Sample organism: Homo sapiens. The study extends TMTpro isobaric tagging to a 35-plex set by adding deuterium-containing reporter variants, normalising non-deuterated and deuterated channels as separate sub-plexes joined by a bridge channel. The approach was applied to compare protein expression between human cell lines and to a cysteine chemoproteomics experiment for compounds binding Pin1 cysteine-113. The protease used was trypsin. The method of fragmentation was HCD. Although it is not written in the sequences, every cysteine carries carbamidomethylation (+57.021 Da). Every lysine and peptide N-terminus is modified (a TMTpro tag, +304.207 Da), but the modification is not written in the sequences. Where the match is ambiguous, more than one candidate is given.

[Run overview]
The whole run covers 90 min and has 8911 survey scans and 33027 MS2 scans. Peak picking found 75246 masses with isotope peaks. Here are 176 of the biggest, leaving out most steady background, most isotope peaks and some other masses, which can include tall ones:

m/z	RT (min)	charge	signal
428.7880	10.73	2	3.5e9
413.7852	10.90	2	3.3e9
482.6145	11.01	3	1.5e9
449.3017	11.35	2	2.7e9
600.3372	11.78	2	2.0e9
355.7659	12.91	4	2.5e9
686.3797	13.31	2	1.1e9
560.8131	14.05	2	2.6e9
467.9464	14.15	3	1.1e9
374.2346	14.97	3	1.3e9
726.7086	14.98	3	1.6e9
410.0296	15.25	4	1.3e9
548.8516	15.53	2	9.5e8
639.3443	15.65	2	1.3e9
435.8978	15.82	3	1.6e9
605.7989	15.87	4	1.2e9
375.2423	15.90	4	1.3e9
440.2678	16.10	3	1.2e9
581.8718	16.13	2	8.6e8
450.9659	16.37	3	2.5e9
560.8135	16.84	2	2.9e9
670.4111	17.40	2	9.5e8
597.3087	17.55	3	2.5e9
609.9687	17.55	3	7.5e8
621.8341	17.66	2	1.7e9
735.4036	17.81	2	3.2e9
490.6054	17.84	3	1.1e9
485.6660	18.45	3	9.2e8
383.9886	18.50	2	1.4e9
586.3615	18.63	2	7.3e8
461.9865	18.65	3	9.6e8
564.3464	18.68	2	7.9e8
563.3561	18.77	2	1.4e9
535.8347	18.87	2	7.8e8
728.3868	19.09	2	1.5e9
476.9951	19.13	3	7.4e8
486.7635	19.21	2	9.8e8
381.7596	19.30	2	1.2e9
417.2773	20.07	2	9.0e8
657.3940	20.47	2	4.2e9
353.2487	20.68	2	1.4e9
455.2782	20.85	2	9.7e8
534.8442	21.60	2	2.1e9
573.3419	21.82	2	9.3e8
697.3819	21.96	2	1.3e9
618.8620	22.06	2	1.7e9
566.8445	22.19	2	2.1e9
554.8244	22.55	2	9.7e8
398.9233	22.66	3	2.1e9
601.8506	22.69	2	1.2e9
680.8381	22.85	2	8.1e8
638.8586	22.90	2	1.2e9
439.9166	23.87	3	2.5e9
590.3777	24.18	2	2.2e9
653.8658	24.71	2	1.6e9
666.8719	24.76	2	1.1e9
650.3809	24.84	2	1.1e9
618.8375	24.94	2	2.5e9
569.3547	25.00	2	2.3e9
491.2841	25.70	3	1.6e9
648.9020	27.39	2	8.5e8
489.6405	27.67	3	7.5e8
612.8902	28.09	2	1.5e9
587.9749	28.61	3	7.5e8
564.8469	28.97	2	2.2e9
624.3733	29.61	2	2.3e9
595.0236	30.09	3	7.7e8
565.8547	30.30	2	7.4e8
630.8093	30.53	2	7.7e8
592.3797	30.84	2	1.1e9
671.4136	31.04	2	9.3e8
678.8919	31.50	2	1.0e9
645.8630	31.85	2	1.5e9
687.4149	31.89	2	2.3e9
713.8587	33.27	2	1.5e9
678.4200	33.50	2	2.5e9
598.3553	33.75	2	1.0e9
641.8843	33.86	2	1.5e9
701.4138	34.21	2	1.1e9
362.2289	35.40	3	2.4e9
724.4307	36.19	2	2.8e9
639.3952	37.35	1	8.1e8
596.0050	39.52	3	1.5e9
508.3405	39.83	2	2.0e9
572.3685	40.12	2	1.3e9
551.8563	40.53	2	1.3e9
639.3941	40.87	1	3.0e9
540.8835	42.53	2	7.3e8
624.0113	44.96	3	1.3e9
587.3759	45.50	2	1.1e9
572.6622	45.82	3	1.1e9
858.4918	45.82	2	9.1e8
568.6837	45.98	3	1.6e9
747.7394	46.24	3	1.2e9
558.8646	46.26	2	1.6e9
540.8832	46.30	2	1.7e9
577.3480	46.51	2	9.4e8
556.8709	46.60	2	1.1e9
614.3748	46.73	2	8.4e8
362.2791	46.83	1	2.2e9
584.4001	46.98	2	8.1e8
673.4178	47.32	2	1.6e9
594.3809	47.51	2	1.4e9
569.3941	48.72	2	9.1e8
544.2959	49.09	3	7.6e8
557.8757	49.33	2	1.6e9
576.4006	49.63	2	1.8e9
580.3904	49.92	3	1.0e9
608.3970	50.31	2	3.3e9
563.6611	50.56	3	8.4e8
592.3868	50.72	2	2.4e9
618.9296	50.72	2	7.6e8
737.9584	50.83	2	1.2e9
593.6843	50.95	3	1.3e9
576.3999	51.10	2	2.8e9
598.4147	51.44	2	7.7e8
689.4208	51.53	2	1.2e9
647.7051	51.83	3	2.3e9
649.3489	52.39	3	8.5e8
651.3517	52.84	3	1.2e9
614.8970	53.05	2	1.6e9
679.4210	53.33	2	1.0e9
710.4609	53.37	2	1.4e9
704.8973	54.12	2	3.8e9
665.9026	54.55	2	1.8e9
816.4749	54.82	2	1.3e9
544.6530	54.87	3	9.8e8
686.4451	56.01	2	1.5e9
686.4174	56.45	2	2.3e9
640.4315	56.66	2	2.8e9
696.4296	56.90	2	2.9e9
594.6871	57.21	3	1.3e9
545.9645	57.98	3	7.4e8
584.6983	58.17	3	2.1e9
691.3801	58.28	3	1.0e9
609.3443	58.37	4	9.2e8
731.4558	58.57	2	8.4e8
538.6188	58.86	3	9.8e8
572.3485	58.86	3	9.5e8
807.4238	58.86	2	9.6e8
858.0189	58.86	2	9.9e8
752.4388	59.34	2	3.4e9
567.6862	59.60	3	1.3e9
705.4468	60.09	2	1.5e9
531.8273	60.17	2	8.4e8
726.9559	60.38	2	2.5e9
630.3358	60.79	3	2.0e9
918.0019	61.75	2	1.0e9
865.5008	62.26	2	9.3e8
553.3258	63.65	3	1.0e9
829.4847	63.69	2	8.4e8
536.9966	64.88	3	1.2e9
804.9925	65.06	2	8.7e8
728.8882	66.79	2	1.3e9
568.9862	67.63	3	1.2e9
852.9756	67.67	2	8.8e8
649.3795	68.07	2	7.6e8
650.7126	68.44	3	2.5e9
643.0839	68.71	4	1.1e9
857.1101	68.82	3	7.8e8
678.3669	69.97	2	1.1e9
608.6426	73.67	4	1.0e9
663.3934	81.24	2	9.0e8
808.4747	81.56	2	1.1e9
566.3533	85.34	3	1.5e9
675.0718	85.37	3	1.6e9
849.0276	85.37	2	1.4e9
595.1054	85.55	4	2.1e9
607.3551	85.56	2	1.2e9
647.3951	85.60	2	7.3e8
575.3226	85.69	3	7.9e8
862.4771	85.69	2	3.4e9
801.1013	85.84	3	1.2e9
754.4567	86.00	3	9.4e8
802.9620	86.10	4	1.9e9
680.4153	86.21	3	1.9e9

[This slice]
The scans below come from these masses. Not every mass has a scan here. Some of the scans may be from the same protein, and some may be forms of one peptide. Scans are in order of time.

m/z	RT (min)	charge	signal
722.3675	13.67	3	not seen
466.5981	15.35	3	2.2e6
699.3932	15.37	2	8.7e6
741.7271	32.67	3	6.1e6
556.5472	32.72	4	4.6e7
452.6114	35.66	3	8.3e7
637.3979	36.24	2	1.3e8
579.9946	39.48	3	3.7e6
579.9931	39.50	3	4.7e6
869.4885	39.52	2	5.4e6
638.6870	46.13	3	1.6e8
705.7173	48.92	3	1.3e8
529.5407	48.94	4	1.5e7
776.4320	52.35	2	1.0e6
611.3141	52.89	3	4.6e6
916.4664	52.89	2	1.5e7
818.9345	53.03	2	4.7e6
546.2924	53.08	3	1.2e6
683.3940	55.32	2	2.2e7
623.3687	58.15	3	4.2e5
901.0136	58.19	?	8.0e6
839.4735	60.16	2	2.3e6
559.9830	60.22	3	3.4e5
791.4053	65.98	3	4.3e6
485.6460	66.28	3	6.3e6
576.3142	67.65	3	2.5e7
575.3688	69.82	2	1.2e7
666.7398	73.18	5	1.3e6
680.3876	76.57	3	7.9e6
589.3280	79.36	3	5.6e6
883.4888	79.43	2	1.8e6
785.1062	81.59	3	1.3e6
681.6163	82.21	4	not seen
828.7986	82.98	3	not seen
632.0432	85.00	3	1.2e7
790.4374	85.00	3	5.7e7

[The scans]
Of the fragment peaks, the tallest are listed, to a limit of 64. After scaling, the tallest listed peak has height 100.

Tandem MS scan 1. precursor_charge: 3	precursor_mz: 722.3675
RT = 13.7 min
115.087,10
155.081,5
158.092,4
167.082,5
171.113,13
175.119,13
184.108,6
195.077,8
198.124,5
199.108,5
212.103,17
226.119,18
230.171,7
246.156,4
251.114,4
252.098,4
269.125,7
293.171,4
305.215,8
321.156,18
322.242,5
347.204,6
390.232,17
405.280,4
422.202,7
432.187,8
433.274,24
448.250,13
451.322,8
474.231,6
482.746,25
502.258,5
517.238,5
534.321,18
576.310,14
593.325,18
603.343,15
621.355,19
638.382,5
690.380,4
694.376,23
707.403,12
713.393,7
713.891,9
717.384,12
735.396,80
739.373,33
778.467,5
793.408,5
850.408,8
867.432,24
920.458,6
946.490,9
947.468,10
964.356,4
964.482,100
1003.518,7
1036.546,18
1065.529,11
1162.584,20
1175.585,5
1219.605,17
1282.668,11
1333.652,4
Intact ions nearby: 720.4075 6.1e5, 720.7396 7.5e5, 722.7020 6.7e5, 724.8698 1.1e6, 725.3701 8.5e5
Identified fragments:
175.119,y1
246.156,y2
347.204,y3
448.250,y4
576.310,y5
739.373,y6
867.432,y7
964.482,y8
482.746,y8 2+
1065.529,y9
1162.584,y10
1219.605,y11
1333.652,y12
433.274,b1
534.321,b2
621.355,b3
735.396,b4
946.490,b6
1003.518,b7
158.092,y1-NH3
850.408,y7-NH3
474.231,y8-NH3 2+
603.343,b3-H2O
717.384,b4-H2O
405.280,a1
707.403,a4
155.081,int. GP
171.113,int. PT-CO
184.108,int. NP-CO
198.124,int. PQ-CO
199.108,int. PT
212.103,int. NP
226.119,int. PQ
269.125,int. PNG
517.238,int. PQYQ
305.215,tag ion
Best hit: QTSNPNGPTPQYQTTAR
Confidence in the match: 99%
Protein: Plakophilin-4 (PKP4, Q99569)

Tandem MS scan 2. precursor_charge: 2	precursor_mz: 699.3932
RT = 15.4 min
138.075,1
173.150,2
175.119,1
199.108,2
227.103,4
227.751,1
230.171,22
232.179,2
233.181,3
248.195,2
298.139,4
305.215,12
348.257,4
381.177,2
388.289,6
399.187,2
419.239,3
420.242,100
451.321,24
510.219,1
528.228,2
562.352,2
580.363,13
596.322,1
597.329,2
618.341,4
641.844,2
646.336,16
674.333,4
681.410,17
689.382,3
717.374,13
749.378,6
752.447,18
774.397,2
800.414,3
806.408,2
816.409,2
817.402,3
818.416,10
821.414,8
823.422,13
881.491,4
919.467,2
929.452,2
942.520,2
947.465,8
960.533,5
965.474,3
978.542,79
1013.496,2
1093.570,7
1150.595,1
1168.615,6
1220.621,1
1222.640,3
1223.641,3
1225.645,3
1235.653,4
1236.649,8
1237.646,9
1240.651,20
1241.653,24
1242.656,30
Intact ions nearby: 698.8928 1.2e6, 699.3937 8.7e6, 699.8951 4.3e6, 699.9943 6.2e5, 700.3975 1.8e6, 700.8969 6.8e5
Identified fragments:
451.321,y1
580.363,y2
681.410,y3
752.447,y4
881.491,y5
978.542,y6
420.242,b1
646.336,b3
717.374,b4
818.416,b5
947.465,b6
562.352,y2-H2O
960.533,y6-H2O
800.414,b5-H2O
929.452,b6-H2O
618.341,a3
689.382,a4
919.467,a6
199.108,int. PE-CO
227.103,int. PE
298.139,int. PEA
399.187,int. PEAT
528.228,int. PEATE
305.215,tag ion
Best hit: DPEATEK
Confidence in the match: 99%
Protein: Methionine synthase (MTR, Q99707)

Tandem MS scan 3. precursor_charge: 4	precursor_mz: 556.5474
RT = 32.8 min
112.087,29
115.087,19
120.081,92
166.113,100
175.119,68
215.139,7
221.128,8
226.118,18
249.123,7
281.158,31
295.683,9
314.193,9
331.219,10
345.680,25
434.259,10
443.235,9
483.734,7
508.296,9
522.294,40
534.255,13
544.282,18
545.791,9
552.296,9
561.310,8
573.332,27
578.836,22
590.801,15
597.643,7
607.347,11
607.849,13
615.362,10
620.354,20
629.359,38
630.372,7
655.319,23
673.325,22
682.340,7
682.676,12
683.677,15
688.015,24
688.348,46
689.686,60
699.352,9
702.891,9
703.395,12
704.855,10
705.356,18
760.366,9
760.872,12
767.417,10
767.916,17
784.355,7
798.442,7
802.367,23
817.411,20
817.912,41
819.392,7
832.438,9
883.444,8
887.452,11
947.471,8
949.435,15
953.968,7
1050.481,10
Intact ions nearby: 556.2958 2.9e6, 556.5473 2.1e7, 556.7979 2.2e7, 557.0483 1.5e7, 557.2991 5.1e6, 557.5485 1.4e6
Identified fragments:
175.119,y1
331.219,y2
166.113,y2 2+
561.310,y4
281.158,y4 2+
345.680,y5 2+
819.392,y6
483.734,y7 2+
534.255,y8 2+
590.801,y9 2+
655.319,y10 2+
704.855,y11 2+
817.411,y13 2+
434.259,b1
295.683,b2 2+
522.294,b6 2+
578.836,b7 2+
629.359,b8 2+
702.891,b9 2+
767.417,b10 2+
314.193,y2-NH3
443.235,y3-NH3
544.282,y4-NH3
673.325,y5-NH3
802.367,y6-NH3
949.435,y7-NH3
1050.481,y8-NH3
760.366,y12-NH3 2+
573.332,b2-NH3
798.442,b4-NH3
620.354,b8-H2O 2+
215.139,int. LT
221.128,int. TF-CO
226.118,int. PQ
249.123,int. TF
112.087,R-NH3 immonium
120.081,F immonium
703.395,b9 2+ isotope
760.872,y12-NH3 2+ isotope
767.916,b10 2+ isotope
Best hit: ERPQVELTFEETERR
Confidence in the match: 99%
Protein: Large ribosomal subunit protein mL40 (MRPL40, Q9NQ50)

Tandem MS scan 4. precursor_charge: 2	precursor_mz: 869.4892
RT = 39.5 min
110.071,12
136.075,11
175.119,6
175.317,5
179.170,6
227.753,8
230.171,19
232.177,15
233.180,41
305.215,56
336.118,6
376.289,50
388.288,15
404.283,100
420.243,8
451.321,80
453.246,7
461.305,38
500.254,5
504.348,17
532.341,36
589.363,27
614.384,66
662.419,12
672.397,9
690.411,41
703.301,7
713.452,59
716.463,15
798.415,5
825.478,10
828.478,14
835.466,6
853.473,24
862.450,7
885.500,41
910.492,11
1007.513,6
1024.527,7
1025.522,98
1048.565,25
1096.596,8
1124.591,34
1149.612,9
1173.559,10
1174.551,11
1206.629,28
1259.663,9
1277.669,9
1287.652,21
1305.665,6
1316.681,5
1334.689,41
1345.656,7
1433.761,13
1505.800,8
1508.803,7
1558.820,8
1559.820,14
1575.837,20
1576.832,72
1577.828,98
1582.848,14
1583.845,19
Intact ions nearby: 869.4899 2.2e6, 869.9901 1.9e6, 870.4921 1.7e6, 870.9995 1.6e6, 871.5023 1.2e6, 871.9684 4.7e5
Identified fragments:
451.321,y1
614.384,y2
713.452,y3
828.478,y4
885.500,y5
1048.565,y6
1149.612,y7
1206.629,y8
1277.669,y9
1334.689,y10
404.283,b1
461.305,b2
532.341,b3
589.363,b4
690.411,b5
853.473,b6
910.492,b7
1025.522,b8
1124.591,b9
1287.652,b10
1259.663,y9-H2O
1316.681,y10-H2O
672.397,b5-H2O
835.466,b6-H2O
1007.513,b8-H2O
376.289,a1
504.348,a3
662.419,a5
825.478,a6
1096.596,a9
336.118,int. YGD
136.075,Y immonium
305.215,tag ion
Best hit: VGAGTYGDVYK
Confidence in the match: 99%
Protein: Mitogen-activated protein kinase kinase kinase kinase 2 (MAP4K2, Q12851)

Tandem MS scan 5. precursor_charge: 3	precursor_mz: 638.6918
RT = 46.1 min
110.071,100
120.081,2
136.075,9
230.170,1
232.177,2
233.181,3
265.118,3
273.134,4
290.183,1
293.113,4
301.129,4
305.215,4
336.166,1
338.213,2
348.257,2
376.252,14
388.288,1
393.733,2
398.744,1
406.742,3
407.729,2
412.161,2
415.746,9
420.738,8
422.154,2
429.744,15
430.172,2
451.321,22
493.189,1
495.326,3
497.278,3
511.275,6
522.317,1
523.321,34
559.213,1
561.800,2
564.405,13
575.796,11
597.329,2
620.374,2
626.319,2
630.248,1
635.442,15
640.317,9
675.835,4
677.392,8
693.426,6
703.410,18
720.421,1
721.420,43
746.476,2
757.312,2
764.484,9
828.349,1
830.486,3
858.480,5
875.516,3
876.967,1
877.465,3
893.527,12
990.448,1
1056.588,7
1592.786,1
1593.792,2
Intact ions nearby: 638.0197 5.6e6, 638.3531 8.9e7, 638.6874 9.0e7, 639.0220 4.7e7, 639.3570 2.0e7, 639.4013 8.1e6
Identified fragments:
451.321,y1
564.405,y2
635.442,y3
764.484,y4
893.527,y5
1056.588,y6
597.329,y7 2+
376.252,b1
523.321,b2
620.374,b3
721.420,b4
858.480,b5
429.744,b5 2+
511.275,b6 2+
575.796,b7 2+
640.317,b8 2+
675.835,b9 2+
746.476,y4-H2O
875.516,y5-H2O
703.410,b4-H2O
420.738,b5-H2O 2+
348.257,a1
495.326,a2
693.426,a4
830.486,a5
265.118,int. YE-CO
273.134,int. HY-CO
293.113,int. YE
301.129,int. HY
336.166,int. PTH
412.161,int. HYE-H2O
422.154,int. YEE
430.172,int. HYE
493.189,int. YEEA
559.213,int. HYEE
757.312,int. PTHYEE
110.071,H immonium
120.081,F immonium
136.075,Y immonium
305.215,tag ion
Best hit: AFPTHYEEALK
Confidence in the match: 99%
Protein: Melanoma-associated antigen B2 (MAGEB2, O15479)

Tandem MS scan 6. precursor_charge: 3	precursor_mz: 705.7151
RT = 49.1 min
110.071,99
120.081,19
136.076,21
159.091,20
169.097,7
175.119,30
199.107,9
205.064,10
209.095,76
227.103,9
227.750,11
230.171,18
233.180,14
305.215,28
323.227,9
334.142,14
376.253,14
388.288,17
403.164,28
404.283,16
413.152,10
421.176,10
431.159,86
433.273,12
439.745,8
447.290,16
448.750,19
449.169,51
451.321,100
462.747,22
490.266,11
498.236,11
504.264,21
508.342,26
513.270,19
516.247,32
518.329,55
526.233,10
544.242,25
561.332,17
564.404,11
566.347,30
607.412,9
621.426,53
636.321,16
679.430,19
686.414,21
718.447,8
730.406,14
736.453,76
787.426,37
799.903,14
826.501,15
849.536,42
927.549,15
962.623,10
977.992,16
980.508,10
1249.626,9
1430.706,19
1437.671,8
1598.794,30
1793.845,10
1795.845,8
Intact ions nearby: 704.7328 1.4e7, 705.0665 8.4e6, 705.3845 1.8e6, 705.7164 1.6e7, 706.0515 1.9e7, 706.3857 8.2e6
Identified fragments:
451.321,y1
566.347,y2
679.430,y3
826.501,y4
927.549,y5
404.283,b1
518.329,b2
730.406,b4
787.426,b5
462.747,b6 2+
513.270,b7 2+
504.264,b7-H2O 2+
636.321,b9-H2O 2+
110.071,H immonium
120.081,F immonium
136.076,Y immonium
305.215,tag ion
Best hit: VNPN[Deamidated]GHTYTFIDK
Confidence in the match: 98%
Protein: Melanoma-associated antigen B2 (MAGEB2, O15479)

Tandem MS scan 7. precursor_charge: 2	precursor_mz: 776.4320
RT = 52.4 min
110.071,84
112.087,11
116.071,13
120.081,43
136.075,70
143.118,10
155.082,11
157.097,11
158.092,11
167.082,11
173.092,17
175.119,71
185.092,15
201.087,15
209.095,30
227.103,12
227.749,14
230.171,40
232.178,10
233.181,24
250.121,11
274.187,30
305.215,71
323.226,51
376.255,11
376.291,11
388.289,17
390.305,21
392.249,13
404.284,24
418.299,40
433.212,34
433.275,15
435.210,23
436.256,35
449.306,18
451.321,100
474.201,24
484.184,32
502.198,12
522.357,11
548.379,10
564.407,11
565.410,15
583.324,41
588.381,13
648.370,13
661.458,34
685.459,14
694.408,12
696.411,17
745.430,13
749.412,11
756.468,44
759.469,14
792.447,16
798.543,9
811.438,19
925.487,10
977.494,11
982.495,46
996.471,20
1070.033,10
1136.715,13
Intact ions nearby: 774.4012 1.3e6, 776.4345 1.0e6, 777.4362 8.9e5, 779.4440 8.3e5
Identified fragments: nothing assigned
Best hit: unidentified

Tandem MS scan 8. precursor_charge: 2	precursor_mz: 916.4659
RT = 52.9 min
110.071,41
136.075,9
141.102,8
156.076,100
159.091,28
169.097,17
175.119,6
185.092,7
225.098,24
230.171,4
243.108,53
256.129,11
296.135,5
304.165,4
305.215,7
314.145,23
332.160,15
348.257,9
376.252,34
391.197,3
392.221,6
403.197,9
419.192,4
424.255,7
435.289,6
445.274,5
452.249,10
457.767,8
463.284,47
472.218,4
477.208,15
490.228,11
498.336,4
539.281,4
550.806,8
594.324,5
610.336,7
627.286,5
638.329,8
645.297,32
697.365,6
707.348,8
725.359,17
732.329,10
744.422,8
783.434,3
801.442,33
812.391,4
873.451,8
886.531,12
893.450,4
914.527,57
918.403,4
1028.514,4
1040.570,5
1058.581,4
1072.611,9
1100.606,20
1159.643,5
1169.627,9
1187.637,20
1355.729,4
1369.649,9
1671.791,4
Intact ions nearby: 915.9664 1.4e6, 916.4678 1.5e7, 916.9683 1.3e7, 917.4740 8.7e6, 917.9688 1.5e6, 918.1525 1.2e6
Identified fragments:
156.076,y1
243.108,y2
314.145,y3
477.208,y4
645.297,y6
732.329,y7
918.403,y8
1369.649,y13
376.252,b1
463.284,b2
744.422,b5
801.442,b6
914.527,b7
1100.606,b8
1187.637,b9
1355.729,b11
225.098,y2-H2O
296.135,y3-H2O
627.286,y6-H2O
445.274,b2-H2O
783.434,b6-H2O
1169.627,b9-H2O
348.257,a1
435.289,a2
886.531,a7
1072.611,a8
1159.643,a9
141.102,int. PA-CO
169.097,int. PA
185.092,int. SP
256.129,int. SPA
332.160,int. PAY
403.197,int. PAYA
419.192,int. SPAY
452.249,int. PPSGL
490.228,int. PAYAS
638.329,int. PPSGLW
110.071,H immonium
136.075,Y immonium
159.091,W immonium
305.215,tag ion
Best hit: ASPPSGLWSPAYASH
Confidence in the match: 99%
Protein: Nuclear pore membrane glycoprotein 210 (NUP210, Q8TEM1)

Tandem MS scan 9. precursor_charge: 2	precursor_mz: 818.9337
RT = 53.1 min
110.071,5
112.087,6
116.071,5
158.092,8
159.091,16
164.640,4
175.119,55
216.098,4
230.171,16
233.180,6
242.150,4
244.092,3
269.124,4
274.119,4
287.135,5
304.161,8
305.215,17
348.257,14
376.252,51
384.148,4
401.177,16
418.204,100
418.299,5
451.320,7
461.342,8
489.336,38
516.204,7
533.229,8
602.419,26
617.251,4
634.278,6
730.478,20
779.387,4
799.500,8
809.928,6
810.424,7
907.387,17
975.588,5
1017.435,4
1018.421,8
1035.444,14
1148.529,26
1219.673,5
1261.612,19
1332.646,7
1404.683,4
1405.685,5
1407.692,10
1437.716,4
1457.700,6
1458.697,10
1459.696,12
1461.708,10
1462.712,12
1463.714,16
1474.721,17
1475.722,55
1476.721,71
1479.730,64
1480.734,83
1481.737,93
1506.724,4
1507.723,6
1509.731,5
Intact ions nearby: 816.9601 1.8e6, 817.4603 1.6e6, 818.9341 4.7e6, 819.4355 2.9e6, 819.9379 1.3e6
Identified fragments:
175.119,y1
304.161,y2
418.204,y3
533.229,y4
634.278,y5
907.387,y7
1035.444,y8
1148.529,y9
1261.612,y10
376.252,b1
489.336,b2
602.419,b3
730.478,b4
1219.673,b8
158.092,y1-NH3
287.135,y2-NH3
401.177,y3-NH3
516.204,y4-NH3
617.251,y5-NH3
1017.435,y8-H2O
1018.421,y8-NH3
799.500,b5-H2O
348.257,a1
461.342,a2
809.928,prec-H2O 2+
810.424,prec-NH3 2+
216.098,int. QS
242.150,int. LQ
244.092,int. NE
274.119,int. SW
112.087,R-NH3 immonium
159.091,W immonium
305.215,tag ion
Best hit: AILQSWTDNER
Confidence in the match: 99%
Protein: 5-azacytidine-induced protein 2 (AZI2, Q9H6S1)

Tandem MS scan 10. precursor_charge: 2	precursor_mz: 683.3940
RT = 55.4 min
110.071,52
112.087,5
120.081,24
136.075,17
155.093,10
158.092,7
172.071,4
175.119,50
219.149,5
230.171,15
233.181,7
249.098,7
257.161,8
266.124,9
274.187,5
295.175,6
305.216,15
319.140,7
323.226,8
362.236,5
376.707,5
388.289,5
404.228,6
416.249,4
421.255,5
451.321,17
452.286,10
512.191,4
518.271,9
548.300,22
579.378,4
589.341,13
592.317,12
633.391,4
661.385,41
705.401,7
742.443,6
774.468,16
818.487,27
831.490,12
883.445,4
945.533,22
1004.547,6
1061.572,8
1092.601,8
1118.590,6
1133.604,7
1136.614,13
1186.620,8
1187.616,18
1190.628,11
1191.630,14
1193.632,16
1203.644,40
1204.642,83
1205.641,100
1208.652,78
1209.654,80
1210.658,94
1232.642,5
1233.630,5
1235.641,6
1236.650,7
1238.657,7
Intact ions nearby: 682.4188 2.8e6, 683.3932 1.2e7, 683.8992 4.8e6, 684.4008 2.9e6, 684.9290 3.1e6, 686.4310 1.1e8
Identified fragments:
175.119,y1
274.187,y2
421.255,y3
592.317,y5
705.401,y6
818.487,y7
1004.547,y9
362.236,b1
548.300,b3
661.385,b4
774.468,b5
831.490,b6
945.533,b7
1092.601,b8
158.092,y1-NH3
257.161,y2-NH3
404.228,y3-NH3
518.271,y4-NH3
633.391,a4
319.140,int. GNF
112.087,R-NH3 immonium
120.081,F immonium
305.216,tag ion
Best hit: GGELIGNFVR
Confidence in the match: 99%
Protein: Phosducin-like protein (PDCL, Q13371)

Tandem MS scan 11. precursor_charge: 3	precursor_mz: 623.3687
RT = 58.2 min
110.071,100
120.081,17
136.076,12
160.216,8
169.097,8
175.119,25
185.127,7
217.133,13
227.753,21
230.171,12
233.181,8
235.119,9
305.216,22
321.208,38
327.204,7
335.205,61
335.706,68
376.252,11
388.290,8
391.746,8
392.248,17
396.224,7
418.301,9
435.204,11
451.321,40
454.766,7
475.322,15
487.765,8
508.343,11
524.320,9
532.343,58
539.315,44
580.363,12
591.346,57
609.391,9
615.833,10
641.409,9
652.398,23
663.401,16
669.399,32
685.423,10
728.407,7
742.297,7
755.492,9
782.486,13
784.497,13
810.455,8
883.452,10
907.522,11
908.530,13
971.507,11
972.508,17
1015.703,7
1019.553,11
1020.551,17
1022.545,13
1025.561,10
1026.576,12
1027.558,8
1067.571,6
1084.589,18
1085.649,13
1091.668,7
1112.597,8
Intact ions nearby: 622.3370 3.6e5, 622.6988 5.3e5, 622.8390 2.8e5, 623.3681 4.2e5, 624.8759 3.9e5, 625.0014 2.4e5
Identified fragments:
451.321,y1
580.363,y2
971.507,y5
1084.589,y6
376.252,b1
475.322,b2
532.343,b3
669.399,b4
335.205,b4 2+
782.486,b5
391.746,b5 2+
663.401,y3-CH4SO
907.522,y5-CH4SO
1067.571,y6-NH3
641.409,a4
110.071,H immonium
120.081,F immonium
305.216,tag ion
335.706,b4 2+ isotope
392.248,b5 2+ isotope
908.530,y5-CH4SO isotope
972.508,y5 isotope
Best hit: AVGHLIPFM[Oxidation]EK with an M+2 precursor
Confidence in the match: 99%
Protein: Methionine synthase (MTR, Q99707)

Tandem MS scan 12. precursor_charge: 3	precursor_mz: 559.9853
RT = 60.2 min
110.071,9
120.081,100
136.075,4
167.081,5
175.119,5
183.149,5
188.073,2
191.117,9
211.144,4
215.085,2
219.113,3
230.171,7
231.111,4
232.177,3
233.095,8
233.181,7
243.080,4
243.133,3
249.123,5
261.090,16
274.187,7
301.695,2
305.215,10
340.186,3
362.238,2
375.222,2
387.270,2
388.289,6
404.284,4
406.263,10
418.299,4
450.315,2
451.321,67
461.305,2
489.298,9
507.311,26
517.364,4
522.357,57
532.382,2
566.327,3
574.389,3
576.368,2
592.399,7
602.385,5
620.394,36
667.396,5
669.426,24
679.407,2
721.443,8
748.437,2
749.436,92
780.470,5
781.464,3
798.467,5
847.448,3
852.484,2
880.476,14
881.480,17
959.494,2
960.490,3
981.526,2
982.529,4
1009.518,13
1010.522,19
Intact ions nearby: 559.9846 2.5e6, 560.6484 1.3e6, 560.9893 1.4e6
Identified fragments:
451.321,y1
522.357,y2
669.426,y3
798.467,y4
406.263,b1
507.311,b2
620.394,b3
749.436,b4
880.476,b5
1009.518,b6
489.298,b2-H2O
602.385,b3-H2O
592.399,a3
721.443,a4
852.484,a5
981.526,a6
191.117,int. FA-CO
219.113,int. FA
233.095,int. EM-CO
243.080,int. EM-H2O
243.133,int. LE
261.090,int. EM
120.081,F immonium
305.215,tag ion
Best hit: TTLEMEFAK
Confidence in the match: 99%
Protein: Rho GTPase-activating protein 45 (ARHGAP45, Q92619)

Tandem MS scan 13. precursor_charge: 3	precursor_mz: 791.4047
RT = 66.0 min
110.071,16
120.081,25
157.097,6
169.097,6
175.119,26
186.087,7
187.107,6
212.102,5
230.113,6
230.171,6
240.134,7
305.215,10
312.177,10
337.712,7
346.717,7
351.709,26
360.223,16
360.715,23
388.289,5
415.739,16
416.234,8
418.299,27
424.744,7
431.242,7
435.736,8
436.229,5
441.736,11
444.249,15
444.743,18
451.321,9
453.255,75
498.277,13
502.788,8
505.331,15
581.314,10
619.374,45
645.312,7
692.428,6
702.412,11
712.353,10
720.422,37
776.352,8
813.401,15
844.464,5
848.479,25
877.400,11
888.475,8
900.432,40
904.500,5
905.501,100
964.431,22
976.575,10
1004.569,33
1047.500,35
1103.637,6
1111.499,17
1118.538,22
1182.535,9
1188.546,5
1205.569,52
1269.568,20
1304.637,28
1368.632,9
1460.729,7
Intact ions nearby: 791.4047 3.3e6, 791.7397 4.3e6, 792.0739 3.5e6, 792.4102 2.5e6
Identified fragments:
175.119,y1
312.177,y2
498.277,y4
645.312,y5
776.352,y6
877.400,y7
964.431,y8
1111.499,y9
1182.535,y10
1269.568,y11
1368.632,y12
418.299,b1
505.331,b2
619.374,b3
720.422,b4
848.479,b5
905.501,b6
1004.569,b7
1103.637,b8
581.314,y5-CH4SO
712.353,y6-CH4SO
813.401,y7-CH4SO
900.432,y8-CH4SO
1047.500,y9-CH4SO
1118.538,y10-CH4SO
1205.569,y11-CH4SO
1304.637,y12-CH4SO
1460.729,y14-CH4SO
702.412,b4-H2O
888.475,b6-NH3
692.428,a4
976.575,a7
157.097,int. GV
169.097,int. VS-H2O
186.087,int. QG
187.107,int. VS
212.102,int. TQ-H2O
230.113,int. TQ
110.071,H immonium
120.081,F immonium
305.215,tag ion
Best hit: LSNTQGVVSAFSTMM[Oxidation]SVHR
Confidence in the match: 95%
Protein: ATP synthase peripheral stalk subunit OSCP, mitochondrial (ATP5PO, P48047)

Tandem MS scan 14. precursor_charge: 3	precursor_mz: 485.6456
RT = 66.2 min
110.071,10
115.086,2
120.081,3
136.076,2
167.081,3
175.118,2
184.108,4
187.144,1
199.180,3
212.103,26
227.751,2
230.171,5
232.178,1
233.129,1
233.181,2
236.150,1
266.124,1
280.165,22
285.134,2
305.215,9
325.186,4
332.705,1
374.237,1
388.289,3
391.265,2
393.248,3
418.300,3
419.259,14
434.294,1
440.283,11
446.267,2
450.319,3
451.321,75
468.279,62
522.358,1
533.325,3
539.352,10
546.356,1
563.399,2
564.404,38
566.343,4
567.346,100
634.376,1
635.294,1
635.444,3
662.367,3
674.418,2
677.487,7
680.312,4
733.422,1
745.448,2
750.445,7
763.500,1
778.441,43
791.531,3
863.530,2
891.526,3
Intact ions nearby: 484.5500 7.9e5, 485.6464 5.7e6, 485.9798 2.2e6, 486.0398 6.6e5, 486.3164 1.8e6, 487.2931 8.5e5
Identified fragments:
451.321,y1
564.404,y2
677.487,y3
791.531,y4
468.279,b1
567.346,b2
778.441,b4
891.526,b5
434.294,y1-NH3
440.283,a1
539.352,a2
750.445,a4
863.530,a5
184.108,int. PN-CO
212.103,int. PN
325.186,int. PNL
136.076,Y immonium
305.215,tag ion
Best hit: YVPNLLK
Confidence in the match: 99%
Protein: Probable E3 ubiquitin-protein ligase HERC4 (HERC4, Q5GLZ8)

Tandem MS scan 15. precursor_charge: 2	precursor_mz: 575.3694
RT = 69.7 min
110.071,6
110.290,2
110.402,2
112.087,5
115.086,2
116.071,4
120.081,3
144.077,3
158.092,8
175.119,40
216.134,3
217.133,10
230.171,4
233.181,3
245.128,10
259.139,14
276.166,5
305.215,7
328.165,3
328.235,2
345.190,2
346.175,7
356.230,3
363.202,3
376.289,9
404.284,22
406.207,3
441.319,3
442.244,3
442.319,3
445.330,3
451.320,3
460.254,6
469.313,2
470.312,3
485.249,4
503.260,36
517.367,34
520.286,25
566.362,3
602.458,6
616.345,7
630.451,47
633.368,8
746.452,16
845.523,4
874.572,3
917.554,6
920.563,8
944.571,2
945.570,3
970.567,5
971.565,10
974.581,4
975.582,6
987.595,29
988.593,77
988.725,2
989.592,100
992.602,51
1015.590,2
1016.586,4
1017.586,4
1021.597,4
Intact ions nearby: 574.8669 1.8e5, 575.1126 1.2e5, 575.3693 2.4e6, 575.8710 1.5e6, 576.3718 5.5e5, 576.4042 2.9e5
Identified fragments:
175.119,y1
276.166,y2
520.286,y4
633.368,y5
746.452,y6
404.284,b1
517.367,b2
630.451,b3
874.572,b5
158.092,y1-NH3
259.139,y2-NH3
406.207,y3-NH3
503.260,y4-NH3
616.345,y5-NH3
376.289,a1
602.458,a3
566.362,prec-H2O 2+
217.133,int. PF-CO
245.128,int. PF
328.165,int. PFT-H2O
346.175,int. PFT
112.087,R-NH3 immonium
120.081,F immonium
305.215,tag ion
Best hit: VLLPFTR
Confidence in the match: 98%
Protein: Nuclear pore membrane glycoprotein 210 (NUP210, Q8TEM1)

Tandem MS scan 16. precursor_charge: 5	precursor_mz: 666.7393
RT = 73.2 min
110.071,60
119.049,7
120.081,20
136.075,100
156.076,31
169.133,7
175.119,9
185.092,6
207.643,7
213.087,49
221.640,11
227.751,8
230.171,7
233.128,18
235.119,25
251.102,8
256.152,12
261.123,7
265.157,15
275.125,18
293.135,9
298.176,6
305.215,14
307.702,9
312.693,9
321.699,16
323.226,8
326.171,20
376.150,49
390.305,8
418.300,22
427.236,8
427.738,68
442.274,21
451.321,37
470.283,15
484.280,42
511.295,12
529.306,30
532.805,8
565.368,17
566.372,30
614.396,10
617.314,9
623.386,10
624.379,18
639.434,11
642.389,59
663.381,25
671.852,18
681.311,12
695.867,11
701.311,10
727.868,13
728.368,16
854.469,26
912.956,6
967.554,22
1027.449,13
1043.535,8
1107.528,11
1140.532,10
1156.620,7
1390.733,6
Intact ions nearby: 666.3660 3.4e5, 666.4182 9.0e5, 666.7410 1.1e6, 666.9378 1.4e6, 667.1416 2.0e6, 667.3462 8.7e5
Identified fragments:
156.076,y1
293.135,y2
136.075,y3 3+
681.311,y5
1107.528,y9
727.868,y12 2+
912.956,y16 2+
442.274,b1
221.640,b1 2+
529.306,b2
265.157,b2 2+
642.389,b3
321.699,b3 2+
854.469,b5
427.738,b5 2+
967.554,b6
484.280,b6 2+
532.805,b7 2+
671.852,b9 2+
275.125,y2-H2O
617.314,y5-CH4SO
1043.535,y9-CH4SO
1156.620,y10-CH4SO
1390.733,y12-CH4SO
695.867,y12-CH4SO 2+
511.295,b2-H2O
256.152,b2-H2O 2+
624.379,b3-H2O
312.693,b3-H2O 2+
614.396,a3
185.092,int. PD-CO
213.087,int. PD
233.128,int. PY-CO
235.119,int. PH
261.123,int. PY
298.176,int. SLP
326.171,int. LPD
376.150,int. PYD
701.311,int. PDLPYD
110.071,H immonium
305.215,tag ion
728.368,y12 2+ isotope
Best hit: HSLPDLPYDYGALEPHINAQIM[Oxidation]QLHH
Confidence in the match: 99%
Protein: Superoxide dismutase [Mn], mitochondrial (SOD2, P04179)

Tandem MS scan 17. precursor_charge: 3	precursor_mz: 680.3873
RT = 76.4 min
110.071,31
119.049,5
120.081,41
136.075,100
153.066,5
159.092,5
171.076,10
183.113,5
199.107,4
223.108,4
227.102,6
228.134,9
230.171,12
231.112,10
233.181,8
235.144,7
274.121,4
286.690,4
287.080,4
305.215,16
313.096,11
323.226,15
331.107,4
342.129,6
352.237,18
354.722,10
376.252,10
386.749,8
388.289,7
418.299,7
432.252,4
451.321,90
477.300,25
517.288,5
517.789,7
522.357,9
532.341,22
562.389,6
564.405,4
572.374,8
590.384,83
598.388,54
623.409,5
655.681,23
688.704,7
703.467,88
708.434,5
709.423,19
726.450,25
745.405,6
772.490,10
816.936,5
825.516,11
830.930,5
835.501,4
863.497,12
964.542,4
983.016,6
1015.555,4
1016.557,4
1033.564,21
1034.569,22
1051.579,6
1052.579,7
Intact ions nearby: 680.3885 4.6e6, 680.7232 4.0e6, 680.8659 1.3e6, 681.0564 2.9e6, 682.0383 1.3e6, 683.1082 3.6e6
Identified fragments:
451.321,y1
598.388,y2
726.450,y3
825.516,y4
376.252,b1
477.300,b2
590.384,b3
703.467,b4
863.497,b5
964.542,b6
1051.579,b7
708.434,y3-H2O
709.423,y3-NH3
572.374,b3-H2O
1033.564,b7-H2O
562.389,a3
835.501,a5
228.134,int. VQ
274.121,int. LC
120.081,F immonium
136.075,Y immonium
305.215,tag ion
1034.569,b7-H2O isotope
1052.579,b7 isotope
Best hit: ATILCTSYVQFK
Confidence in the match: 99%
Protein: Replication protein A 14 kDa subunit (RPA3, P35244)

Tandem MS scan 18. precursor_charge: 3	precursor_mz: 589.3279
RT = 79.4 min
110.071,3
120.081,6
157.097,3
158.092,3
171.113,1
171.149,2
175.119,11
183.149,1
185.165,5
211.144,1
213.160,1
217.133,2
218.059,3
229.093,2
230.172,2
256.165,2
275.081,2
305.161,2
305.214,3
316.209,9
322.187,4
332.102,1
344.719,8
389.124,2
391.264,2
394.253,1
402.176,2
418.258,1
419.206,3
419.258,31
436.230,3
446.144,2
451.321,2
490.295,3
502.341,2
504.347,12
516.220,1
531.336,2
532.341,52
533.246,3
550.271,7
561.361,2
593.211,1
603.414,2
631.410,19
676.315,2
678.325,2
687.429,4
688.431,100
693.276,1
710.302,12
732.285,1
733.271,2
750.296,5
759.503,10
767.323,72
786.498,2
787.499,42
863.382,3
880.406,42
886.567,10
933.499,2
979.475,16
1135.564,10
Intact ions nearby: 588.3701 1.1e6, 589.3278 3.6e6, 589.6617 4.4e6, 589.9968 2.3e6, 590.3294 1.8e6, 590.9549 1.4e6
Identified fragments:
175.119,y1
322.187,y2
436.230,y3
550.271,y4
710.302,y5
767.323,y6
880.406,y7
979.475,y8
1135.564,y10
419.258,b1
532.341,b2
631.410,b3
688.431,b4
787.499,b5
886.567,b6
158.092,y1-NH3
305.161,y2-NH3
419.206,y3-NH3
533.246,y4-NH3
693.276,y5-NH3
750.296,y6-NH3
863.382,y7-NH3
391.264,a1
504.347,a2
603.414,a3
759.503,a5
157.097,int. VG
171.113,int. LG
185.165,int. IV-CO
213.160,int. IV
218.059,int. GC
229.093,int. NN
256.165,int. VGV
275.081,int. CN
332.102,int. GCN
389.124,int. CNN
446.144,int. GCNN
120.081,F immonium
305.214,tag ion
Best hit: NIVGVVLGCNNFR
Confidence in the match: 99%
Protein: Methionine synthase (MTR, Q99707)

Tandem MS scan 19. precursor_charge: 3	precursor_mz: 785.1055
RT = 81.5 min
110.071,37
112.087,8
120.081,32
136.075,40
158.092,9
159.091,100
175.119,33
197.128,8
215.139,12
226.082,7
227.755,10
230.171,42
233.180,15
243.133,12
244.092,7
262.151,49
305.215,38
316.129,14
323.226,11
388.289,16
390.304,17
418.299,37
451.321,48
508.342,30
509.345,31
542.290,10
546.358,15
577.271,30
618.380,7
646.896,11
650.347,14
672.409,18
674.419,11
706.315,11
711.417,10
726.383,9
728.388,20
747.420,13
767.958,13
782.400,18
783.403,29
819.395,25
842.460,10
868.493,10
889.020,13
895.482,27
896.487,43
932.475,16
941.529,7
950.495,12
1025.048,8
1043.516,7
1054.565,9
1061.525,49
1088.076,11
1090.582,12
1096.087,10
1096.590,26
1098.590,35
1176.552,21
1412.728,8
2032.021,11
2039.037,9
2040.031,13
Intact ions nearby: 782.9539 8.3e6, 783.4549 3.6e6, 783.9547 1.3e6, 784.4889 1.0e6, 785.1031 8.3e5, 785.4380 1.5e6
Identified fragments:
175.119,y1
262.151,y2
577.271,y4
706.315,y5
819.395,y6
932.475,y7
1061.525,y8
1176.552,y9
418.299,b1
546.358,b2
674.419,b3
646.896,b6 2+
711.417,b7 2+
767.958,b8 2+
889.020,b10 2+
158.092,y1-NH3
1043.516,y8-H2O
895.482,y12-H2O 2+
390.304,a1
112.087,R-NH3 immonium
159.091,W immonium
305.215,tag ion
Best hit: LQQAKDEILEWESR
Confidence in the match: 99%
Protein: Sorting nexin-1 (SNX1, Q13596)

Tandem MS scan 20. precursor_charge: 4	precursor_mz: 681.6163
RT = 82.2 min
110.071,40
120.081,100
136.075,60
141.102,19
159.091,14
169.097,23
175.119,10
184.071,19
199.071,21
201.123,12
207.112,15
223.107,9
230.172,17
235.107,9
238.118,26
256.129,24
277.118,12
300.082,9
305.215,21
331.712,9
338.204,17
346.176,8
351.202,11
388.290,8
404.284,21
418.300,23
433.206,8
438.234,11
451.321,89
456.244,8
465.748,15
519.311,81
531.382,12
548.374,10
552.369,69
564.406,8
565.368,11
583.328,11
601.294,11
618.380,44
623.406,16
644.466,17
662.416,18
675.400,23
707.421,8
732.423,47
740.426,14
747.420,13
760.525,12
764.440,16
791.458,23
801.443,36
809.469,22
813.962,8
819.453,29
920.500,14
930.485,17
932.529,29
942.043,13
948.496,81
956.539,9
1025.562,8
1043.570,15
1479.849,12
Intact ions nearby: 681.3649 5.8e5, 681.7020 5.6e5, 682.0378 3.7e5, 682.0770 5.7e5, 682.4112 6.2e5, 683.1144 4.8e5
Identified fragments:
451.321,y1
552.369,y2
623.406,y3
809.469,y5
956.539,y6
1043.570,y7
404.284,b1
519.311,b2
618.380,b3
675.400,b4
732.423,b5
819.453,b6
948.496,b7
662.416,y4-H2O
331.712,y4-H2O 2+
791.458,y5-H2O
1025.562,y7-H2O
801.443,b6-H2O
930.485,b7-H2O
920.500,a7
141.102,int. PA-CO
169.097,int. PA
201.123,int. SL
207.112,int. SF-CO
235.107,int. SF
238.118,int. PAS-H2O
256.129,int. PAS
277.118,int. FE
456.244,int. PASLS
120.081,F immonium
136.075,Y immonium
305.215,tag ion
Best hit: VDVGGSEPASLSYLSFEGATK with an M+1 precursor
Confidence in the match: 99%
Protein: Exosome complex component RRP40 (EXOSC3, Q9NQT5)

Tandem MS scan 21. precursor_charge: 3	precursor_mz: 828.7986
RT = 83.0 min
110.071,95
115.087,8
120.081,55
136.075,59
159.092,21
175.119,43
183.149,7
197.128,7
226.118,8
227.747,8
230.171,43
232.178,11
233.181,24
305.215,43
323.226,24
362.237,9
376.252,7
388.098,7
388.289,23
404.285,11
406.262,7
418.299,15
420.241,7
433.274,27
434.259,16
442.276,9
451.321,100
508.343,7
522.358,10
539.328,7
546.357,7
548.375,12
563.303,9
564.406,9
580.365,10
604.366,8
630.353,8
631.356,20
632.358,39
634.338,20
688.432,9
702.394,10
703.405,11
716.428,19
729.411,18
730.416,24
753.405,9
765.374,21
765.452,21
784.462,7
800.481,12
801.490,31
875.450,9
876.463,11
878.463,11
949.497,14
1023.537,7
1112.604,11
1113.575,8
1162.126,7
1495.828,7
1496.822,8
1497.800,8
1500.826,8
Identified fragments:
451.321,y1
434.259,b1
563.303,b2
634.338,b3
765.374,b4
878.463,b5
949.497,b6
406.262,a1
136.075,Y immonium
305.215,tag ion
Best hit: EEAMIAYVEEMKK with an M+1 precursor
Confidence in the match: 99%
Protein: Acyl-CoA-binding domain-containing protein 5 (ACBD5, Q5T8D3)

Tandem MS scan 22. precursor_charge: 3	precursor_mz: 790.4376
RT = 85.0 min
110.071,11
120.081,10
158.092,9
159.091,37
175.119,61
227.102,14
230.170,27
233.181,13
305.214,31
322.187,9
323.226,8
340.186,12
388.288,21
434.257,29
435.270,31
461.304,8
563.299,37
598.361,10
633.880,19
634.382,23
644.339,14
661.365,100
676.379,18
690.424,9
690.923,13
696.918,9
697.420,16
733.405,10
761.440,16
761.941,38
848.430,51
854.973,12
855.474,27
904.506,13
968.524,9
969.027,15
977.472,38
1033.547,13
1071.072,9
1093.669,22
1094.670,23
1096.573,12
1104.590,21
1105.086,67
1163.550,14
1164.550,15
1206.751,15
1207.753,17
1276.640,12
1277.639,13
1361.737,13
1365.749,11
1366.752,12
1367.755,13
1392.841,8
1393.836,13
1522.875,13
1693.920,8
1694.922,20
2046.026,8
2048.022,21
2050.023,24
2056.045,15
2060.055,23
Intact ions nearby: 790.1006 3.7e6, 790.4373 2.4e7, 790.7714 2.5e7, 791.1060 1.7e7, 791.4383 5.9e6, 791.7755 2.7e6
Identified fragments:
175.119,y1
322.187,y2
435.270,y3
661.365,y5
1093.669,y6
1206.751,y7
1392.841,y8
696.918,y8 2+
761.440,y9 2+
1693.920,y11
968.524,y13 2+
434.257,b1
563.299,b2
676.379,b3
733.405,b4
848.430,b5
977.472,b6
1163.550,b7
1276.640,b8
854.973,b9 2+
158.092,y1-NH3
644.339,y5-NH3
227.102,int. PE
340.186,int. PEL
120.081,F immonium
159.091,W immonium
305.214,tag ion
969.027,y13 2+ isotope
1094.670,y6 isotope
1164.550,b7 isotope
1207.753,y7 isotope
1277.639,b8 isotope
1393.836,y8 isotope
Best hit: EELGDEWLKPELFR
Confidence in the match: 99%
Protein: Deoxyribose-phosphate aldolase (DERA, Q9Y315)

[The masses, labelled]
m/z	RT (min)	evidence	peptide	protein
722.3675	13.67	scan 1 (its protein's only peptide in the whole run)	QTSNPNGPTPQYQTTAR	PKP4 (rests on one peptide)
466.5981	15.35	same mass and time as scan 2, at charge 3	DPEATEK	MTR
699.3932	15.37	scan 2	DPEATEK	MTR
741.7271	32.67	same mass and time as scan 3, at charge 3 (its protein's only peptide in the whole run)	ERPQVELTFEETERR	MRPL40 (rests on one peptide)
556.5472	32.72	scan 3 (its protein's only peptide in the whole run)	ERPQVELTFEETERR	MRPL40 (rests on one peptide)
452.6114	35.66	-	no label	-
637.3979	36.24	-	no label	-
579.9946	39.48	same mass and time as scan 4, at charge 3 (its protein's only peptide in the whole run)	VGAGTYGDVYK	MAP4K2 (rests on one peptide)
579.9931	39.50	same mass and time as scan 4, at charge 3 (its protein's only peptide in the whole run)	VGAGTYGDVYK	MAP4K2 (rests on one peptide)
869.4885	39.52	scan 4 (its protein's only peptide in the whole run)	VGAGTYGDVYK	MAP4K2 (rests on one peptide)
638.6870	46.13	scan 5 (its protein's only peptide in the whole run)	AFPTHYEEALK	MAGEB2 (rests on one peptide)
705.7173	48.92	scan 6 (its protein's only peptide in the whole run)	VNPN[Deamidated]GHTYTFIDK	MAGEB2 (rests on one peptide)
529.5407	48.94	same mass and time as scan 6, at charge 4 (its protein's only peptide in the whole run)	VNPN[Deamidated]GHTYTFIDK	MAGEB2 (rests on one peptide)
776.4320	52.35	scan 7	no label	-
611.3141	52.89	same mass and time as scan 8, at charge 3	ASPPSGLWSPAYASH	NUP210
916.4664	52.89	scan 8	ASPPSGLWSPAYASH	NUP210
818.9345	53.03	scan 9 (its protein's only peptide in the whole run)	AILQSWTDNER	AZI2 (rests on one peptide)
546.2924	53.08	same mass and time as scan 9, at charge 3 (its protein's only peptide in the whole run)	AILQSWTDNER	AZI2 (rests on one peptide)
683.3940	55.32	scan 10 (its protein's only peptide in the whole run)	GGELIGNFVR	PDCL (rests on one peptide)
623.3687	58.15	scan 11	AVGHLIPFM[Oxidation]EK with an M+2 precursor	MTR
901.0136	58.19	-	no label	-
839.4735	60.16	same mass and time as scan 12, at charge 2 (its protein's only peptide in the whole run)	TTLEMEFAK	ARHGAP45 (rests on one peptide)
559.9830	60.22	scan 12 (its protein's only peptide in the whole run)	TTLEMEFAK	ARHGAP45 (rests on one peptide)
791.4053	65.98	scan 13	LSNTQGVVSAFSTMM[Oxidation]SVHR	ATP5PO
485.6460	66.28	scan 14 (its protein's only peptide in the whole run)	YVPNLLK	HERC4 (rests on one peptide)
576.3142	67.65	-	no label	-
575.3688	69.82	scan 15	VLLPFTR	NUP210
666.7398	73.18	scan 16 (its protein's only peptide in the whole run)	HSLPDLPYDYGALEPHINAQIM[Oxidation]QLHH	SOD2 (rests on one peptide)
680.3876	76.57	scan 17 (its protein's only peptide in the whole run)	ATILCTSYVQFK	RPA3 (rests on one peptide)
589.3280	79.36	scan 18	NIVGVVLGCNNFR	MTR
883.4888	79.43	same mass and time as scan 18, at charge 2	NIVGVVLGCNNFR	MTR
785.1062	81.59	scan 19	LQQAKDEILEWESR	SNX1
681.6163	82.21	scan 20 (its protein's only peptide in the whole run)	VDVGGSEPASLSYLSFEGATK with an M+1 precursor	EXOSC3 (rests on one peptide)
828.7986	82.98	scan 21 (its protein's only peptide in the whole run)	EEAMIAYVEEMKK with an M+1 precursor	ACBD5 (rests on one peptide)
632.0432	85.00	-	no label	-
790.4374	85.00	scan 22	EELGDEWLKPELFR	DERA

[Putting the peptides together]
- Scans 2, 11 and 18: 3 peptides of Methionine synthase (MTR, Q99707). These scans cover residues 639-645, 743-753 and 790-802 of its 1265 residues.
- Scans 5 and 6: 2 peptides of Melanoma-associated antigen B2 (MAGEB2, O15479). These scans cover residues 171-183 and 302-312 of its 319 residues.
- Scans 8 and 15: 2 peptides of Nuclear pore membrane glycoprotein 210 (NUP210, Q8TEM1). These scans cover residues 33-39 and 1873-1887 of its 1887 residues.